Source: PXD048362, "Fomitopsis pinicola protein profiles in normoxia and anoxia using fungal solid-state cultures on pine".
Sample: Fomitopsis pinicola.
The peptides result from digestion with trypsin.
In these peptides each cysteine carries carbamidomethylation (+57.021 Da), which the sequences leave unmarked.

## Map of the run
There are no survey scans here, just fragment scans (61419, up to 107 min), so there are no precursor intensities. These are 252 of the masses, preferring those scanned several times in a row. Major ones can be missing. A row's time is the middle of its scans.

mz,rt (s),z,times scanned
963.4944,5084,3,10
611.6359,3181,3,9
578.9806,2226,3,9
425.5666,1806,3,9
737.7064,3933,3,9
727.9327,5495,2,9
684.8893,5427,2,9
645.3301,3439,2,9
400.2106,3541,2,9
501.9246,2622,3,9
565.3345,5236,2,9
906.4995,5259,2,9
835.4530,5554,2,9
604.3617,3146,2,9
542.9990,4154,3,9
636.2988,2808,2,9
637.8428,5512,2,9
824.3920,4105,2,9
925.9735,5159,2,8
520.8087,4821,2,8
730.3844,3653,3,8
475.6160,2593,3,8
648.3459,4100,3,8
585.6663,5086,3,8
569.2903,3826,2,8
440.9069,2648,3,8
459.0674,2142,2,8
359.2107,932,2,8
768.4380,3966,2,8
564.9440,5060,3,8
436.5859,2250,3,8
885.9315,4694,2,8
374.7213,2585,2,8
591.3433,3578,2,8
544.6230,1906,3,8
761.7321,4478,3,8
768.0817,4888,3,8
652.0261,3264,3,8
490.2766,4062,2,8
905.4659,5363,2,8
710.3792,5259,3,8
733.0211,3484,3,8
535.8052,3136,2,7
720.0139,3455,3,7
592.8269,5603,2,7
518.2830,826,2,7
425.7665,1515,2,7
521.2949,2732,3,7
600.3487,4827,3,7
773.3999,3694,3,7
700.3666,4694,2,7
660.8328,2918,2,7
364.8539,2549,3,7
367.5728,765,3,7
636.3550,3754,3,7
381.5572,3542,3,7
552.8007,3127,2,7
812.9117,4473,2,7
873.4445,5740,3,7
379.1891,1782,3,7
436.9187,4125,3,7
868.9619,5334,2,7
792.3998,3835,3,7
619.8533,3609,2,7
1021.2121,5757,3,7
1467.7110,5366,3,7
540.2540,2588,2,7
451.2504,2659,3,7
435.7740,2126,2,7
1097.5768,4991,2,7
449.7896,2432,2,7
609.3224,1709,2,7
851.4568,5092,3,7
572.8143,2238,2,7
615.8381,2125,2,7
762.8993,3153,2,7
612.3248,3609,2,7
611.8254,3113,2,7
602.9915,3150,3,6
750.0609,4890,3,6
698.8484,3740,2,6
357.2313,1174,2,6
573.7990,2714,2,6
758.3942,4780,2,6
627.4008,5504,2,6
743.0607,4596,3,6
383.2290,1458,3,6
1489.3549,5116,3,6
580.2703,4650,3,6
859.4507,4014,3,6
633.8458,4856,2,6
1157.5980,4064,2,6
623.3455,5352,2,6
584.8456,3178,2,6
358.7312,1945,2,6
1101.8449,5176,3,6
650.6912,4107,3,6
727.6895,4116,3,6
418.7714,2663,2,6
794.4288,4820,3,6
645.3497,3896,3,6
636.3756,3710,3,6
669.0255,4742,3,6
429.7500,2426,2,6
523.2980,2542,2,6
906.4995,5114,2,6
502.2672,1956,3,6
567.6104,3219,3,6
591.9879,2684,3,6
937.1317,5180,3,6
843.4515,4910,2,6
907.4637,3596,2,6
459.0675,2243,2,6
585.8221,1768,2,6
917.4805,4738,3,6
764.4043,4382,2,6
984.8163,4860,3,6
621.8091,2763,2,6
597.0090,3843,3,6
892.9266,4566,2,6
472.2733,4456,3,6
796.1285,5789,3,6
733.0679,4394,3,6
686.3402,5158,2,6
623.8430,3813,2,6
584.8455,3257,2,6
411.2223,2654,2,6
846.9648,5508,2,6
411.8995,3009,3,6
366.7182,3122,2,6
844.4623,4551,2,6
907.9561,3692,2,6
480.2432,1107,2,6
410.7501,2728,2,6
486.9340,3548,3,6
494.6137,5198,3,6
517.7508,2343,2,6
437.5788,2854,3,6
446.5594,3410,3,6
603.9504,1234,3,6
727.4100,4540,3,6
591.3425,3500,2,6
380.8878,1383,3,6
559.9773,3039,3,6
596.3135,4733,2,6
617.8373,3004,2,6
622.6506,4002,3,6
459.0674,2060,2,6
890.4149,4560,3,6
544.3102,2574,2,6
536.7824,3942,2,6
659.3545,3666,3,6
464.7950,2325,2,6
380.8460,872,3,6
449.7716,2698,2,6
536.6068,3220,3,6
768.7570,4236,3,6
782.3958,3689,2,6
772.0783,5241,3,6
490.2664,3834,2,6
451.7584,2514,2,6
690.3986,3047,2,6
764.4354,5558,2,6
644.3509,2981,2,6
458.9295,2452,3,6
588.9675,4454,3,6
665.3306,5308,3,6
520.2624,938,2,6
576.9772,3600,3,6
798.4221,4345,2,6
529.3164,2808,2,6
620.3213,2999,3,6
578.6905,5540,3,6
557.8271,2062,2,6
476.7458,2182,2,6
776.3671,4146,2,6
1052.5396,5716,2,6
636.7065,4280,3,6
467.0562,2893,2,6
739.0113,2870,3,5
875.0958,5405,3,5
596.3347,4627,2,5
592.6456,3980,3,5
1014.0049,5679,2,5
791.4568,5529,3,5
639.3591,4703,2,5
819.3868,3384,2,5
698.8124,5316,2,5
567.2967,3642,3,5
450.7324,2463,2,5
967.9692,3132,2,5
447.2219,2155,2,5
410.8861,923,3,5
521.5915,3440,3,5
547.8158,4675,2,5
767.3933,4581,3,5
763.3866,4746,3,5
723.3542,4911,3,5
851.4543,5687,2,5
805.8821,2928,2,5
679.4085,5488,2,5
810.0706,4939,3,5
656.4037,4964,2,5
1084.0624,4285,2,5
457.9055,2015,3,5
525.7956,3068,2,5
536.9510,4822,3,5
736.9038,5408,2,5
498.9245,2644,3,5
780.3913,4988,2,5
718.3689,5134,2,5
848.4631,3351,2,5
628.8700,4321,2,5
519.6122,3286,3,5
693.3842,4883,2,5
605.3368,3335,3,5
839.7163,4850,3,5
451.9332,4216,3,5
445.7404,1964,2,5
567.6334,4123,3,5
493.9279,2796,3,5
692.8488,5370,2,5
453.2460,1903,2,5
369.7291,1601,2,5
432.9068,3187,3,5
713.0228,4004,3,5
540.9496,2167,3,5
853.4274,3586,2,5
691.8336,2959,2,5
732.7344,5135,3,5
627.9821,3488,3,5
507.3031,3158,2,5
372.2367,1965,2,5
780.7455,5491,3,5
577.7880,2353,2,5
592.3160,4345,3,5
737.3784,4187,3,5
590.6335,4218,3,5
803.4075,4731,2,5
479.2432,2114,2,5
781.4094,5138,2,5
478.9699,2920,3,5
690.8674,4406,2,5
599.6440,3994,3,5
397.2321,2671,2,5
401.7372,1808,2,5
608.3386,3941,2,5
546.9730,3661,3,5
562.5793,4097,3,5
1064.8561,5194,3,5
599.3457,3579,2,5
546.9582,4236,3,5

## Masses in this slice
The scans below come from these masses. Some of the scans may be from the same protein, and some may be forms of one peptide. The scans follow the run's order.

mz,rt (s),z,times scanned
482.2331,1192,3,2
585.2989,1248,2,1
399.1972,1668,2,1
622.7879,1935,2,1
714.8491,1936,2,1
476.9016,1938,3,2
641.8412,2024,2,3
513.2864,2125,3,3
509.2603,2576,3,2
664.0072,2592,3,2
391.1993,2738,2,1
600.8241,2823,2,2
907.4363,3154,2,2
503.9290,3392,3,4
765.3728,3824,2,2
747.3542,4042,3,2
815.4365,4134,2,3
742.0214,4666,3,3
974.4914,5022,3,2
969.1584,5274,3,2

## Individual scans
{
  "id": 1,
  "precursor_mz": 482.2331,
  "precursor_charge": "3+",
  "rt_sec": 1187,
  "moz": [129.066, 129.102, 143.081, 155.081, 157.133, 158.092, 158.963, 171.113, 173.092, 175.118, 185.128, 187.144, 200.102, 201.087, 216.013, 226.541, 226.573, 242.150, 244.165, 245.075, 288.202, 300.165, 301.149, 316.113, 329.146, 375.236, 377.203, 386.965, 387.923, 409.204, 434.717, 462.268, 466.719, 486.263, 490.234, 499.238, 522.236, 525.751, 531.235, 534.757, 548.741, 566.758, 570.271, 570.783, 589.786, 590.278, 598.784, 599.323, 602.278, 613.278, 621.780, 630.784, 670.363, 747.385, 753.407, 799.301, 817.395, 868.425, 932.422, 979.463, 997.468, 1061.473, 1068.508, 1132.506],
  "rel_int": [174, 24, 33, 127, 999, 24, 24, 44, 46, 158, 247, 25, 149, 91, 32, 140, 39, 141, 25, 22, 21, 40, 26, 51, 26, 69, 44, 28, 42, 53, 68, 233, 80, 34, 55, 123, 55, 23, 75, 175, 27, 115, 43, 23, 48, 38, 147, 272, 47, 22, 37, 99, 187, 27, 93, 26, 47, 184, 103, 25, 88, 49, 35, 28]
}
Labelled peaks:
y1 +R 175.118
y2 +L 288.202
y3 +S 375.236
y4 +S 462.268
y5 +H 599.323
y5^2 300.165
y6 +A 670.363
y7 +M(ox) 817.395
y7^2 409.204
y8 +D 932.422
y8^2 466.719
y9 +E 1061.473
y9^2 531.235
y10 +A 1132.506
y10^2 566.758
y11^2 +A 602.278
y12^2 +G 630.784
b2 +AL 185.128
b3 +G 242.150
y1-NH3 158.092
y7-CH4SO^2 377.203
y8-CH4SO 868.425
y8-CH4SO^2 434.717
y9-CH4SO 997.468
y9-CH4SO^2 499.238
y9-H2O^2 522.236
y10-CH4SO 1068.508
y10-CH4SO^2 534.757
y11-CH4SO^2 570.271
y12-CH4SO^2 598.784
y12-H2O^2 621.780
a2 157.133
GA internal 129.066
AA internal 143.081
LG internal 171.113
AE-CO internal 173.092
GAA internal 200.102
AE internal 201.087
ED internal 245.075
AED internal 316.113
GAAE internal 329.146
Match: ALGAAEDM(ox)AHSSLR
Est. probability: 99%

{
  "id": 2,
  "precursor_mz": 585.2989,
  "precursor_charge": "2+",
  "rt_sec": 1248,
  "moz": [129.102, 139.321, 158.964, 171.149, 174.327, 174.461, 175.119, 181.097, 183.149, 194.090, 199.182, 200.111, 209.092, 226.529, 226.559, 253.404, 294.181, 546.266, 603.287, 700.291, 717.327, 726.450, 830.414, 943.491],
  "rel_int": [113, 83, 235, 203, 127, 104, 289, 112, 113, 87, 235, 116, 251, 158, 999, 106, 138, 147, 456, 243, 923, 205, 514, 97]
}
Labelled peaks:
y1 +R 175.119
y5 546.266
y6 +G 603.287
y7 +N 717.327
y8 +I 830.414
y9 +I 943.491
y7-NH3 700.291
b2-H2O 209.092
Match: EPIINGGGQER
Est. probability: 99%

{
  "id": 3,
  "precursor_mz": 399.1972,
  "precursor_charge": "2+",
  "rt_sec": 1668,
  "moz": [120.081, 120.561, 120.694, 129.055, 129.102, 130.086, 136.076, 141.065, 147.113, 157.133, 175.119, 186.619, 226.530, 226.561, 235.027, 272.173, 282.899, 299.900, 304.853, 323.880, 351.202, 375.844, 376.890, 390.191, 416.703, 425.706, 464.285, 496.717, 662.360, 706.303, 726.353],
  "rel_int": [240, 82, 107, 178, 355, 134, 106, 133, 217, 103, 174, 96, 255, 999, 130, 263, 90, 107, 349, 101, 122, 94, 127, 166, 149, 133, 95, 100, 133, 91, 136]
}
Labelled peaks:
y1 +K 147.113
y3 +GF 351.202
y4 +L 464.285
y6 +DM(ox) 726.353
y1-H2O 129.102
y1-NH3 130.086
precursor-H2O^2 390.191
immonium F 120.081
Match: ADM(ox)LGFK
Est. probability: 99%

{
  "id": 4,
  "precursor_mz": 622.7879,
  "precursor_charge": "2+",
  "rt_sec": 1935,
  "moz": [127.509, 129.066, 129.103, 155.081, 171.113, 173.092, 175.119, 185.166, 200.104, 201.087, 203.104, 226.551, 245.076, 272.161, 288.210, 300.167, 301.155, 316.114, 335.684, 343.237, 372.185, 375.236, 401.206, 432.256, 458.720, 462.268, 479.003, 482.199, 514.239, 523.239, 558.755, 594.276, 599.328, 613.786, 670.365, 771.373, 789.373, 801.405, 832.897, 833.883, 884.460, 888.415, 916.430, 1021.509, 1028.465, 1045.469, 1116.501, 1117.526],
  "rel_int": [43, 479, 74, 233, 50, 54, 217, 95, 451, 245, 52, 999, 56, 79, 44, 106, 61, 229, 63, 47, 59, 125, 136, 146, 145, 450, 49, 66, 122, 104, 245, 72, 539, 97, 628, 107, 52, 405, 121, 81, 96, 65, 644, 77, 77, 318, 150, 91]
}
Compared with scan 1, this peptide measures about 200.12 Da lighter. The peaks in common include that scan's y1, y3, y4, y5 and y6.
Labelled peaks:
y1 +R 175.119
y3 +SL 375.236
y4 +S 462.268
y5 +H 599.328
y6 +A 670.365
y6^2 335.684
y7 +M 801.405
y7^2 401.206
y8 +D 916.430
y8^2 458.720
y9 +E 1045.469
y9^2 523.239
y10 +A 1116.501
y10^2 558.755
y11^2 +A 594.276
b2 +GA 129.066
b3 +A 200.104
y9-H2O^2 514.239
precursor-H2O^2 613.786
AE-CO internal 173.092
AE internal 201.087
ED internal 245.076
AED internal 316.114
Match: GAAEDMAHSSLR
Est. probability: 99%

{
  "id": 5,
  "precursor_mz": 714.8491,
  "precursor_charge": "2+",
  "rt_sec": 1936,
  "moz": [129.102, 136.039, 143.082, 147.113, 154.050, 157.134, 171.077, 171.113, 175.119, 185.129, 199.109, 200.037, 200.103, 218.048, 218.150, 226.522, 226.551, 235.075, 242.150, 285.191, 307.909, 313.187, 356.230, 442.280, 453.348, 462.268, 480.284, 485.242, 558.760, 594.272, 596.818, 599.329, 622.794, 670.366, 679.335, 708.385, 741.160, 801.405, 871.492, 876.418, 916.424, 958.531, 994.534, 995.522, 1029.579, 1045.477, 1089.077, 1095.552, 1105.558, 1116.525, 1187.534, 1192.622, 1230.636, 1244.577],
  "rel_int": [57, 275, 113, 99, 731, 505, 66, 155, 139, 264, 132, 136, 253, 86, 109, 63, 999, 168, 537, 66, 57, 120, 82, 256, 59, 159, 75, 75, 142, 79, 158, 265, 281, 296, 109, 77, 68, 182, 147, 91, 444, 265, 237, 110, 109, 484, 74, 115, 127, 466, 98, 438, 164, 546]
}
Compared with scan 1, this peptide measures about 15.99 Da lighter. Shared peaks include that scan's b2, b3, y1, y4, y5 and y6. Shifted by that mass, divided by the ion's charge: scan 1's y7 to 801.405, y9 to 1045.477, y10^2 to 558.760, y12^2 to 622.794.
Labelled peaks:
y1 +R 175.119
y4 +SSL 462.268
y5 +H 599.329
y6 +A 670.366
y7 +M 801.405
y9 +ED 1045.477
y10^2 +A 558.760
y12 +GA 1244.577
y12^2 622.794
y13^2 +L 679.335
b2 +AL 185.129
b3 +G 242.150
b4 +A 313.187
a2 157.134
a4 285.191
AA internal 143.082
LG internal 171.113
GAA internal 200.103
Match: ALGAAEDMAHSSLR
Est. probability: 99%

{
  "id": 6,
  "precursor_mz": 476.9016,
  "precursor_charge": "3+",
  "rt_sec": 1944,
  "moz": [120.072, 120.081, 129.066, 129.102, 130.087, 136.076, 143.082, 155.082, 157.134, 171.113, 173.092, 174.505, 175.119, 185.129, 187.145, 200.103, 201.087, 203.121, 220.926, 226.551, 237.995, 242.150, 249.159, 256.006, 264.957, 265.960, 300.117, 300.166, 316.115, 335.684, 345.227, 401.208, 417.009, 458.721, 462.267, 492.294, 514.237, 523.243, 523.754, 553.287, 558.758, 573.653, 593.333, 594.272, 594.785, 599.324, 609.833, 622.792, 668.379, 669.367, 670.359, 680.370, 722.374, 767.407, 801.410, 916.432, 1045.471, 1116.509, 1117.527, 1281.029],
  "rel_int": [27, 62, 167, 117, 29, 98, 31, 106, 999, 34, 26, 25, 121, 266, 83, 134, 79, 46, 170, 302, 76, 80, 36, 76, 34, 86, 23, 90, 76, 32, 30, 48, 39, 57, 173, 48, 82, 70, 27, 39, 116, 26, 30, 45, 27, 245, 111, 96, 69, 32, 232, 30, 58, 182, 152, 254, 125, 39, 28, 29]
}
Same neutral mass as scan 5, at another charge and at about the same time. The peaks in common include that scan's y1, y4, y5, y6, y7, y9, y10^2 and y12^2.
Labelled peaks:
y1 +R 175.119
y4 +SSL 462.267
y5 +H 599.324
y5^2 300.166
y6 +A 670.359
y6^2 335.684
y7 +M 801.410
y7^2 401.208
y8 +D 916.432
y8^2 458.721
y9 +E 1045.471
y9^2 523.243
y10 +A 1116.509
y10^2 558.758
y11^2 +A 594.272
y12^2 +G 622.792
b2 +AL 185.129
b3 +G 242.150
y9-H2O^2 514.237
a2 157.134
GA internal 129.066
AA internal 143.082
LG internal 171.113
AE-CO internal 173.092
GAA internal 200.103
AE internal 201.087
AED internal 316.115
Match: ALGAAEDMAHSSLR
Est. probability: 99%

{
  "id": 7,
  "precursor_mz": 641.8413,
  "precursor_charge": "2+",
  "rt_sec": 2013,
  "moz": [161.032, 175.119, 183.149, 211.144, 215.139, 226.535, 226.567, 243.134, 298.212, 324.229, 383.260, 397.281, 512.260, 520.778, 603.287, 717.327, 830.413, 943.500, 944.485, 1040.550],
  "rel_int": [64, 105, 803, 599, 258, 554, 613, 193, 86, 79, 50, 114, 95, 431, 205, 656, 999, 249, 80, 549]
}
Against scan 2, the neutral mass is about 113.08 Da heavier. Recurring here: that scan's y1, y6, y7, y8 and y9.
Labelled peaks:
y1 +R 175.119
y6 603.287
y7 +N 717.327
y8 +I 830.413
y9 +I 943.500
y10 +P 1040.550
y10^2 520.778
b2 +LE 243.134
y10-NH3^2 512.260
a2 215.139
PI-CO internal 183.149
PI internal 211.144
PII internal 324.229
Match: LEPIINGGGQER
Est. probability: 99%

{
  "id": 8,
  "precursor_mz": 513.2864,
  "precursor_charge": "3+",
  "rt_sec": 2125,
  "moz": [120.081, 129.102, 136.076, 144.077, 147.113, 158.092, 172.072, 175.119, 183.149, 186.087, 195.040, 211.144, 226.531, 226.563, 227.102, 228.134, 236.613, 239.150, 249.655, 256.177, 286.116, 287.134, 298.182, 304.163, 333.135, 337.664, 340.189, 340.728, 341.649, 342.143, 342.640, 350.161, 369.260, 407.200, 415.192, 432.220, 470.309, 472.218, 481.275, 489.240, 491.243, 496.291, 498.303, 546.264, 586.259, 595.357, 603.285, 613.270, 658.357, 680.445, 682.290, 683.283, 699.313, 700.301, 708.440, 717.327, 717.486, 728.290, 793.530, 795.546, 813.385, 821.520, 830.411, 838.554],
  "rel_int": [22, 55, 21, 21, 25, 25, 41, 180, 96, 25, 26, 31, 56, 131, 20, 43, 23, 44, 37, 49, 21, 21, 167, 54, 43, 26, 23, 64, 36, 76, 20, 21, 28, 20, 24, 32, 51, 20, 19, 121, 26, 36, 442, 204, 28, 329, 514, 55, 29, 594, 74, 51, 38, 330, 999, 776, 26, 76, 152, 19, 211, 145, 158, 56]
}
Relative to scan 7, the neutral mass is about 255.17 Da heavier. The peaks in common include that scan's y1, y6, y7 and y8. Shifted by that mass: that scan's b2 to 498.303 (b4 here).
Labelled peaks:
y1 +R 175.119
y2 +E 304.163
y3 +Q 432.220
y4 +G 489.240
y5 +G 546.264
y6 +G 603.285
y7 +N 717.327
y8 +I 830.411
b2 +VR 256.177
b3 +L 369.260
b4 +E 498.303
b4^2 249.655
b5 +P 595.357
b5^2 298.182
b6 +I 708.440
b7 +I 821.520
y1-NH3 158.092
y2-NH3 287.134
y3-NH3 415.192
y4-NH3 472.218
y4-NH3^2 236.613
y6-NH3 586.259
y7-H2O 699.313
y7-NH3 700.301
y7-H2O^2 350.161
y8-NH3 813.385
y8-NH3^2 407.200
b2-NH3 239.150
b2-NH3^2 120.081
b4-NH3 481.275
a4 470.309
a6 680.445
a7 793.530
NG-CO internal 144.077
NG internal 172.072
PI-CO internal 183.149
GQ internal 186.087
PI internal 211.144
EP internal 227.102
IN internal 228.134
NGGG internal 286.116
LEP internal 340.189
RLEP internal 496.291
Match: VRLEPIINGGGQER
Est. probability: 99%

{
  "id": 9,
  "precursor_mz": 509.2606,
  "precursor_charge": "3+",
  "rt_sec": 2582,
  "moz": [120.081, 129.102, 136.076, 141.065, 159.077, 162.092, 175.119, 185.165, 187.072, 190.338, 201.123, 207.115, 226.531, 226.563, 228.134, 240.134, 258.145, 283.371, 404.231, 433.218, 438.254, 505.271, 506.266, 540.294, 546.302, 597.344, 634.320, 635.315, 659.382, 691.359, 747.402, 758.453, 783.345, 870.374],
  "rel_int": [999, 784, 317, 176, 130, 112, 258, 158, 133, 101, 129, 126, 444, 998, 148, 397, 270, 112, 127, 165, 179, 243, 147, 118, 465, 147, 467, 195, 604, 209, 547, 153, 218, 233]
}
Labelled peaks:
y1 +R 175.119
y3 +QT 404.231
y4 +T 505.271
y5 +E 634.320
y6 +L 747.402
y7^2 +K 438.254
y9^2 +GF 540.294
b2 +AD 187.072
a2 159.077
immonium F 120.081
Match: ADM(ox)LGFKLETQTR
Est. probability: 99%

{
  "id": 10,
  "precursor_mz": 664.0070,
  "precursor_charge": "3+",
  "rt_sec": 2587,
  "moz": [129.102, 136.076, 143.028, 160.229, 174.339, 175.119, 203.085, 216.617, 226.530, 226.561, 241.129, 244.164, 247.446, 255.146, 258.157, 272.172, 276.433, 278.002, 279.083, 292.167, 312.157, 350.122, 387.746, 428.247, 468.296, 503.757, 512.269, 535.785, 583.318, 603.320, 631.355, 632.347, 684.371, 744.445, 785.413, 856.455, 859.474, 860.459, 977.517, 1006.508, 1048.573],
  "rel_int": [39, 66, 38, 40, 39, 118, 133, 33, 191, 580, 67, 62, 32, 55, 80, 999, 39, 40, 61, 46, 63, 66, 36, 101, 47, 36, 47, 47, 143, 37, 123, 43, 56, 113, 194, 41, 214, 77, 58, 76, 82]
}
Labelled peaks:
y1 +R 175.119
y2 +P 272.172
y5 +PVD 583.318
y5^2 292.167
y6 +T 684.371
y7 +T 785.413
y8 +A 856.455
b2 +TR 258.157
b4 +PI 468.296
b5 +Y 631.355
b6 +L 744.445
b7 +D 859.474
b8 +M(ox) 1006.508
b8^2 503.757
y2-NH3 255.146
b2-NH3 241.129
PVD internal 312.157
immonium Y 136.076
Match: TRPIYLDM(ox)QATTPVDPR
Est. probability: 99%

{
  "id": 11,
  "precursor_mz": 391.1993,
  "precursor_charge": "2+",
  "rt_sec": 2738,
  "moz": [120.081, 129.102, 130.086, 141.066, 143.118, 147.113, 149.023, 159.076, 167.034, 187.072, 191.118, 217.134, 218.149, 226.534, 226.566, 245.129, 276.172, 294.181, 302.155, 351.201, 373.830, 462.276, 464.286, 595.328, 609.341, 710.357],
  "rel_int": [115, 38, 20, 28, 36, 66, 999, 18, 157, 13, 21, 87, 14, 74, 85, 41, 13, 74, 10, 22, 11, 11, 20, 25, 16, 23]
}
Against scan 3, the neutral mass is about 16.00 Da lighter. Recurring here: scan 3's y1, y3 and y4. Shifted by that mass: scan 3's y6 to 710.357.
Labelled peaks:
y1 +K 147.113
y2 +F 294.181
y3 +G 351.201
y4 +L 464.286
y5 +M 595.328
y6 +D 710.357
b2 +AD 187.072
y1-H2O 129.102
y1-NH3 130.086
y2-H2O 276.172
a2 159.076
immonium F 120.081
Match: ADMLGFK
Est. probability: 99%

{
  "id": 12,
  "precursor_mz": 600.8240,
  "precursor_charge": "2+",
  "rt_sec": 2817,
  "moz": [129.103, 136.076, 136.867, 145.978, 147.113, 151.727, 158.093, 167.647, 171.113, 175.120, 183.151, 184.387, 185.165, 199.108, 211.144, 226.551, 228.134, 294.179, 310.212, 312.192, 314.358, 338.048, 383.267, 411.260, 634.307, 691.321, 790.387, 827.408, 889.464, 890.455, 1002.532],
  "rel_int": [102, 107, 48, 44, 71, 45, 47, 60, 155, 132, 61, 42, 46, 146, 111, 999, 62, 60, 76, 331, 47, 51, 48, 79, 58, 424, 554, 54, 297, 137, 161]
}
Labelled peaks:
y1 +R 175.120
y6 634.307
y7 +G 691.321
y8 +V 790.387
y9 +V 889.464
y10 +L 1002.532
b2 +TP 199.108
b3 +L 312.192
b4 +V 411.260
y1-NH3 158.093
b3-H2O 294.179
a2 171.113
a4 383.267
PL-CO internal 183.151
PL internal 211.144
PLV internal 310.212
Match: TPLVVGMGEAAR
Est. probability: 99%

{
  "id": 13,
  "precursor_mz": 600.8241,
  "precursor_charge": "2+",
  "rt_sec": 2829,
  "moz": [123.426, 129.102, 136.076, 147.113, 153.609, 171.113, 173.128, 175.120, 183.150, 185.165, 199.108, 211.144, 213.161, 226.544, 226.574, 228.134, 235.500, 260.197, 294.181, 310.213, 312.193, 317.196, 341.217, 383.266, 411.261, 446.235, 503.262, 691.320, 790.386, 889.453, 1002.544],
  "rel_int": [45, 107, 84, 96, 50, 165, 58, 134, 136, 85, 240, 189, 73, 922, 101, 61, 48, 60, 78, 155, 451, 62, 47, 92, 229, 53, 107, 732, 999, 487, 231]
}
Same precursor as scan 12 and at about the same time. Recurring here: that scan's b2, b3, b4, y1, y7, y8, y9 and y10.
Labelled peaks:
y1 +R 175.120
y3 +AA 317.196
y4 +E 446.235
y5 +G 503.262
y7 +GM 691.320
y8 +V 790.386
y9 +V 889.453
y10 +L 1002.544
b2 +TP 199.108
b3 +L 312.193
b4 +V 411.261
b3-H2O 294.181
a2 171.113
a4 383.266
PL-CO internal 183.150
LV-CO internal 185.165
PL internal 211.144
LV internal 213.161
PLV internal 310.213
Match: TPLVVGMGEAAR
Est. probability: 99%

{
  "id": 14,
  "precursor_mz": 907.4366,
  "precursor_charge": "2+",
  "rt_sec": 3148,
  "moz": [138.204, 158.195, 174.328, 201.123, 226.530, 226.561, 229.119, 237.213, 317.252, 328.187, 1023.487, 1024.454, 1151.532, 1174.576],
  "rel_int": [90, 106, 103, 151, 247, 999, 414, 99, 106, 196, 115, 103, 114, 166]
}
Labelled peaks:
y9 1023.487
y11 +GA 1151.532
b2 +DI 229.119
b3 +V 328.187
y12-CH4SO 1174.576
a2 201.123
Match: DIVFTSGATESNNM(ox)AIK
Est. probability: 90%

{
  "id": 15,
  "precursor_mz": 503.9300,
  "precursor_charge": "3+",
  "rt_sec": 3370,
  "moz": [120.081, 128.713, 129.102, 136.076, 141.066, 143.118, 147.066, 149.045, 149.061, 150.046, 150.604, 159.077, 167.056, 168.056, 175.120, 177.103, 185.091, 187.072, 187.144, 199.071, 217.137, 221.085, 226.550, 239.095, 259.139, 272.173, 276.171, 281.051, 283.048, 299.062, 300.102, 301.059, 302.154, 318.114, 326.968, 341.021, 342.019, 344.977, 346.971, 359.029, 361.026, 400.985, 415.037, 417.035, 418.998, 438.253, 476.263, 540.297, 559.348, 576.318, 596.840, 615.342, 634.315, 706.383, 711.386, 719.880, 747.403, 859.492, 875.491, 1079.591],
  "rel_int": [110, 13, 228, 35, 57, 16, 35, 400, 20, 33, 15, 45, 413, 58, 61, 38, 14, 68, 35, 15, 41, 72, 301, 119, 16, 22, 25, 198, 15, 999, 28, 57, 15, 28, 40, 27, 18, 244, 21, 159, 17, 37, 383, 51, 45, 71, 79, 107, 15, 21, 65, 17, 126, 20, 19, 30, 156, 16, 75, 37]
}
Relative to scan 9, this peptide measures about 15.99 Da lighter. Recurring here: scan 9's b2, y1, y5, y6, y7^2 and y9^2.
Labelled peaks:
y1 +R 175.120
y2 +T 276.171
y5 +ETQ 634.315
y6 +L 747.403
y7 +K 875.491
y7^2 438.253
y9 +GF 1079.591
y9^2 540.297
y10^2 +L 596.840
y12^2 +DM 719.880
b2 +AD 187.072
b3 +M 318.114
y2-NH3 259.139
b3-H2O 300.102
a2 159.077
immonium F 120.081
Match: ADMLGFKLETQTR
Est. probability: 99%

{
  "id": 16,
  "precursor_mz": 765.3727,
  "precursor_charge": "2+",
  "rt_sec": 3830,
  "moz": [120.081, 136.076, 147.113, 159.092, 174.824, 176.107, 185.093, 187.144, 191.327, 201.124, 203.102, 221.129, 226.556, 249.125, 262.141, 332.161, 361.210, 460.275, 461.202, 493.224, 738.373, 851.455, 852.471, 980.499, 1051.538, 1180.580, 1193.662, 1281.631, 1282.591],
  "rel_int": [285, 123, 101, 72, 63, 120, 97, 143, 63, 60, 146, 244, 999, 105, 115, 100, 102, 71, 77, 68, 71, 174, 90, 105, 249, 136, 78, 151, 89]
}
Labelled peaks:
y1 +K 147.113
y2 +D 262.141
y3 +V 361.210
y4 +V 460.275
y6 +DY 738.373
y7 +I 851.455
y8 +E 980.499
y9 +A 1051.538
y10 +E 1180.580
y11 +T 1281.631
b2 +FT 249.125
b3-H2O 332.161
b4-H2O 461.202
a2 221.129
TT-H2O internal 185.093
TT internal 203.102
immonium F 120.081
immonium Y 136.076
Match: FTTEAEIDYVVDK
Est. probability: 99%

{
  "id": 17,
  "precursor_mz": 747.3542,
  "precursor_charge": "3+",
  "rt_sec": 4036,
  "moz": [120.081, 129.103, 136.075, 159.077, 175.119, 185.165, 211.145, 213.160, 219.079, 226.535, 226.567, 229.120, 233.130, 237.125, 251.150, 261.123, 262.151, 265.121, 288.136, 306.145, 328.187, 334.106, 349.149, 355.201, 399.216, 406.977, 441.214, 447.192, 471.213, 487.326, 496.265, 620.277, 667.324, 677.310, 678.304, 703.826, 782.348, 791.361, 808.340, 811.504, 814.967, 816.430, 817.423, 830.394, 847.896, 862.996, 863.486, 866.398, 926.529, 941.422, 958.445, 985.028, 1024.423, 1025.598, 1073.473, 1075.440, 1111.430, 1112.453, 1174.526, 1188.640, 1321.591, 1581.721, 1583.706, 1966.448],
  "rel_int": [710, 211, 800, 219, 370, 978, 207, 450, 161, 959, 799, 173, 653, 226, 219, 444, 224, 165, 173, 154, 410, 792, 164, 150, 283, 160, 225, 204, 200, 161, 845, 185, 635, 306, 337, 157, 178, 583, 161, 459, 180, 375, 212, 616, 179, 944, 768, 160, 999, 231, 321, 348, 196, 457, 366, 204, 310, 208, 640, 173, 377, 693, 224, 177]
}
Labelled peaks:
y1 +R 175.119
y2 +S 262.151
y4 +PH 496.265
y6 +GN 667.324
y7 +Y 830.394
y8 +Q 958.445
y9 +D 1073.473
y10 +T 1174.526
y11 +F 1321.591
y13 +PY 1581.721
y13^2 791.361
y14^2 +L 847.896
b2 +VL 213.160
b3 +D 328.187
b4 +A 399.216
y8-NH3 941.422
y8-NH3^2 471.213
y13-H2O^2 782.348
a2 185.165
LP internal 211.145
AM(ox) internal 219.079
LD internal 229.120
PY-CO internal 233.130
PY internal 261.123
DAM(ox) internal 334.106
QYG internal 349.149
LDAM(ox) internal 447.192
immonium F 120.081
immonium Y 136.075
Match: VLDAM(ox)LPYFTDQYGNPHSR
Est. probability: 99%

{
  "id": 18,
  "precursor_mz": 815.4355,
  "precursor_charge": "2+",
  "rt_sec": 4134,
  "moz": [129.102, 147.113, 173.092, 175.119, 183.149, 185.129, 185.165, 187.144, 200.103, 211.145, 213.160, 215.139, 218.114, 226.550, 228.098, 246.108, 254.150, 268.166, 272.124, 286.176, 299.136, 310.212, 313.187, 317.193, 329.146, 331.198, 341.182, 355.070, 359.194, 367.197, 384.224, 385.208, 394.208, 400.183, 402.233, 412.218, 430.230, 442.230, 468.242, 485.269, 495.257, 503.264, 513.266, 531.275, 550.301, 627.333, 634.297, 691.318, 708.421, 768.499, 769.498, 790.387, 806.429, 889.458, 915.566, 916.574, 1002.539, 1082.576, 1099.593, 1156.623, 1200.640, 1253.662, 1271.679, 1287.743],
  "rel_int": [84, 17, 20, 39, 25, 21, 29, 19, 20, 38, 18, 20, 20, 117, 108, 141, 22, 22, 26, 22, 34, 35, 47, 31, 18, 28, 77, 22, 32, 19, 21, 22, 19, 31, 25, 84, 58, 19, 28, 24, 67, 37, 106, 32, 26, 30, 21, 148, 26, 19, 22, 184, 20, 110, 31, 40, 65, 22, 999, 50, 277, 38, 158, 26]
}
Compared with scan 13, the neutral mass is about 429.22 Da heavier. Shared peaks include scan 13's y1, y3, y7, y8, y9 and y10.
Labelled peaks:
y1 +R 175.119
y3 +AA 317.193
y6 +MGE 634.297
y7 +G 691.318
y8 +V 790.387
y9 +V 889.458
y10 +L 1002.539
y11 +P 1099.593
y11^2 550.301
y12 +T 1200.640
y13 +A 1271.679
b3 +SGT 246.108
b4 +L 359.194
b5 +A 430.230
b6 +T 531.275
y13-H2O 1253.662
y13-H2O^2 627.333
b3-H2O 228.098
b4-H2O 341.182
b5-H2O 412.218
b6-H2O 513.266
a3 218.114
a4 331.198
a5 402.233
precursor-H2O^2 806.429
AT internal 173.092
PL-CO internal 183.149
LA internal 185.129
LV-CO internal 185.165
TL-CO internal 187.144
PL internal 211.145
LV internal 213.160
TL internal 215.139
TLA-H2O internal 268.166
EAA internal 272.124
TLA internal 286.176
PLV internal 310.212
GEAA internal 329.146
Match: SGTLATPLVVGMGEAAR
Est. probability: 99%

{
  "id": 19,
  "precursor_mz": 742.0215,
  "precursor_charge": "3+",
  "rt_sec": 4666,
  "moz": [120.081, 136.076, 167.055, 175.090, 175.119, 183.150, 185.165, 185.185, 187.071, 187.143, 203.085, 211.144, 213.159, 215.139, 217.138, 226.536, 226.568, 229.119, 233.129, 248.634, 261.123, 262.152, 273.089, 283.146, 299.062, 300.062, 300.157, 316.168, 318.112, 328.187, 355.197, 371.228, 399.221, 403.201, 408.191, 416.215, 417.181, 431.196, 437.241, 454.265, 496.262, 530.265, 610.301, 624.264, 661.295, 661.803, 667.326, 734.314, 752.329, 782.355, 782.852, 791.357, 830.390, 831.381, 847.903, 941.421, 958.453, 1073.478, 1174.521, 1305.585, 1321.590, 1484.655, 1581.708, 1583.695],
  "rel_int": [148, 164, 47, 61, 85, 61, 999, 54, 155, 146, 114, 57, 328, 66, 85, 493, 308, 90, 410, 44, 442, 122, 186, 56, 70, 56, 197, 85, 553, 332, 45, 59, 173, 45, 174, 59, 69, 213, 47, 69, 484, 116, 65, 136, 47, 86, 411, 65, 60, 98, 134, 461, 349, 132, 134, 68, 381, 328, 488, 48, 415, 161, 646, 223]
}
Against scan 17, this peptide measures about 16.00 Da lighter. The peaks in common include that scan's y7, y8, y9, y10, y11, y13, y13^2 and y14^2.
Labelled peaks:
y1 +R 175.119
y2 +S 262.152
y4 +PH 496.262
y4^2 248.634
y5 +N 610.301
y6 +G 667.326
y7 +Y 830.390
y8 +Q 958.453
y9 +D 1073.478
y10 +T 1174.521
y11 +F 1321.590
y11^2 661.295
y12 +Y 1484.655
y13 +P 1581.708
y13^2 791.357
y14^2 +L 847.903
b2 +VL 213.159
b3 +D 328.187
b4 +A 399.221
b5 +M 530.265
y8-NH3 941.421
y12-NH3^2 734.314
y13-H2O^2 782.355
y13-NH3^2 782.852
a2 185.165
a4 371.228
AM-CO internal 175.090
LP-CO internal 183.150
DA internal 187.071
AM internal 203.085
LP internal 211.144
LD internal 229.119
PY-CO internal 233.129
PY internal 261.123
LDA internal 300.157
AML internal 316.168
DAM internal 318.112
PYF internal 408.191
LDAM internal 431.196
PYFTD internal 624.264
PYFTDQ internal 752.329
immonium F 120.081
immonium Y 136.076
Match: VLDAMLPYFTDQYGNPHSR
Est. probability: 99%

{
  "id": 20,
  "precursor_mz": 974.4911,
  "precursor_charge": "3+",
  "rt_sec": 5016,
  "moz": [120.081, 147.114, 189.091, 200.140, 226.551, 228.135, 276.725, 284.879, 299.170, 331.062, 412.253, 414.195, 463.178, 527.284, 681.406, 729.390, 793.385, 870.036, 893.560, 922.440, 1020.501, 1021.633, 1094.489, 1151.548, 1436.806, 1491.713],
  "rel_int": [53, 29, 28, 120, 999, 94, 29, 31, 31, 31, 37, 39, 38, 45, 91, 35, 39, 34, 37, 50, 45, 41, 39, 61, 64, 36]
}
Labelled peaks:
y1 +K 147.114
y7 793.385
y8 +E 922.440
y11 +GAT 1151.548
b2 +NI 228.135
b3 +A 299.170
b4 +D 414.195
b5 +L 527.284
y7-CH4SO 729.390
a2 200.140
immonium F 120.081
Match: NIADLIGADPKDIVFTSGATESNNM(ox)AIK
Est. probability: 90%

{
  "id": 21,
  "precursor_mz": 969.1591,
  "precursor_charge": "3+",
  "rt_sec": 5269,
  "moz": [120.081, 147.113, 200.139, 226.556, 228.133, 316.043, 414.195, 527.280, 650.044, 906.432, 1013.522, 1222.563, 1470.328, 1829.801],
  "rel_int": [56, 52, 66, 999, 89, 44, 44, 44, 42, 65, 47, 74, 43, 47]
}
Relative to scan 20, the neutral mass is about 16.00 Da lighter. Shared peaks include scan 20's b2, b4, b5 and y1. Moved by the same mass: that scan's y8 to 906.432.
Labelled peaks:
y1 +K 147.113
y8 906.432
y12 1222.563
b2 +NI 228.133
b4 +AD 414.195
b5 +L 527.280
a2 200.139
immonium F 120.081
Match: NIADLIGADPKDIVFTSGATESNNMAIK
Est. probability: 60%

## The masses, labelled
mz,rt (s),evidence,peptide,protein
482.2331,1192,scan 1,ALGAAEDM(ox)AHSSLR,cysteine desulfurase (S8E6L1)
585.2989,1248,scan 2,EPIINGGGQER,cysteine desulfurase (S8E6L1)
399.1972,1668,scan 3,ADM(ox)LGFK,cysteine desulfurase (S8E6L1)
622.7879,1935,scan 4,GAAEDMAHSSLR,cysteine desulfurase (S8E6L1)
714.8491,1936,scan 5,ALGAAEDMAHSSLR,cysteine desulfurase (S8E6L1)
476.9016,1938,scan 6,ALGAAEDMAHSSLR,cysteine desulfurase (S8E6L1)
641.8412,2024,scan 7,LEPIINGGGQER,cysteine desulfurase (S8E6L1)
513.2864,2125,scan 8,VRLEPIINGGGQER,cysteine desulfurase (S8E6L1)
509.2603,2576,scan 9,ADM(ox)LGFKLETQTR,cysteine desulfurase (S8E6L1)
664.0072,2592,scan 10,TRPIYLDM(ox)QATTPVDPR,cysteine desulfurase (S8E6L1)
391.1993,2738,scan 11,ADMLGFK,cysteine desulfurase (S8E6L1)
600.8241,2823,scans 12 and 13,TPLVVGMGEAAR,cysteine desulfurase (S8E6L1)
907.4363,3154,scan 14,DIVFTSGATESNNM(ox)AIK,cysteine desulfurase (S8E6L1)
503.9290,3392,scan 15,ADMLGFKLETQTR,cysteine desulfurase (S8E6L1)
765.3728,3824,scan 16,FTTEAEIDYVVDK,cysteine desulfurase (S8E6L1)
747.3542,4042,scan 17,VLDAM(ox)LPYFTDQYGNPHSR,cysteine desulfurase (S8E6L1)
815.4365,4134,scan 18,SGTLATPLVVGMGEAAR,cysteine desulfurase (S8E6L1)
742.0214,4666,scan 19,VLDAMLPYFTDQYGNPHSR,cysteine desulfurase (S8E6L1)
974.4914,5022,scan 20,NIADLIGADPKDIVFTSGATESNNM(ox)AIK,cysteine desulfurase (S8E6L1)
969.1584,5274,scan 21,NIADLIGADPKDIVFTSGATESNNMAIK (uncertain),"cysteine desulfurase (S8E6L1), if the peptide is right"

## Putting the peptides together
- Scans 1, 2, 3, 4, 5, 6, 7, 8, 9, 10, 11, 12, 13, 14, 15, 16, 17, 18, 19 and 20: 14 peptides of cysteine desulfurase (FOMPIDRAFT_1024412, S8E6L1, Fomitopsis schrenkii). These scans cover residues 62-74, 82-117, 135-162, 303-316, 320-336, 420-433 and 439-451 of its 483 residues. Scan 21 may belong here too.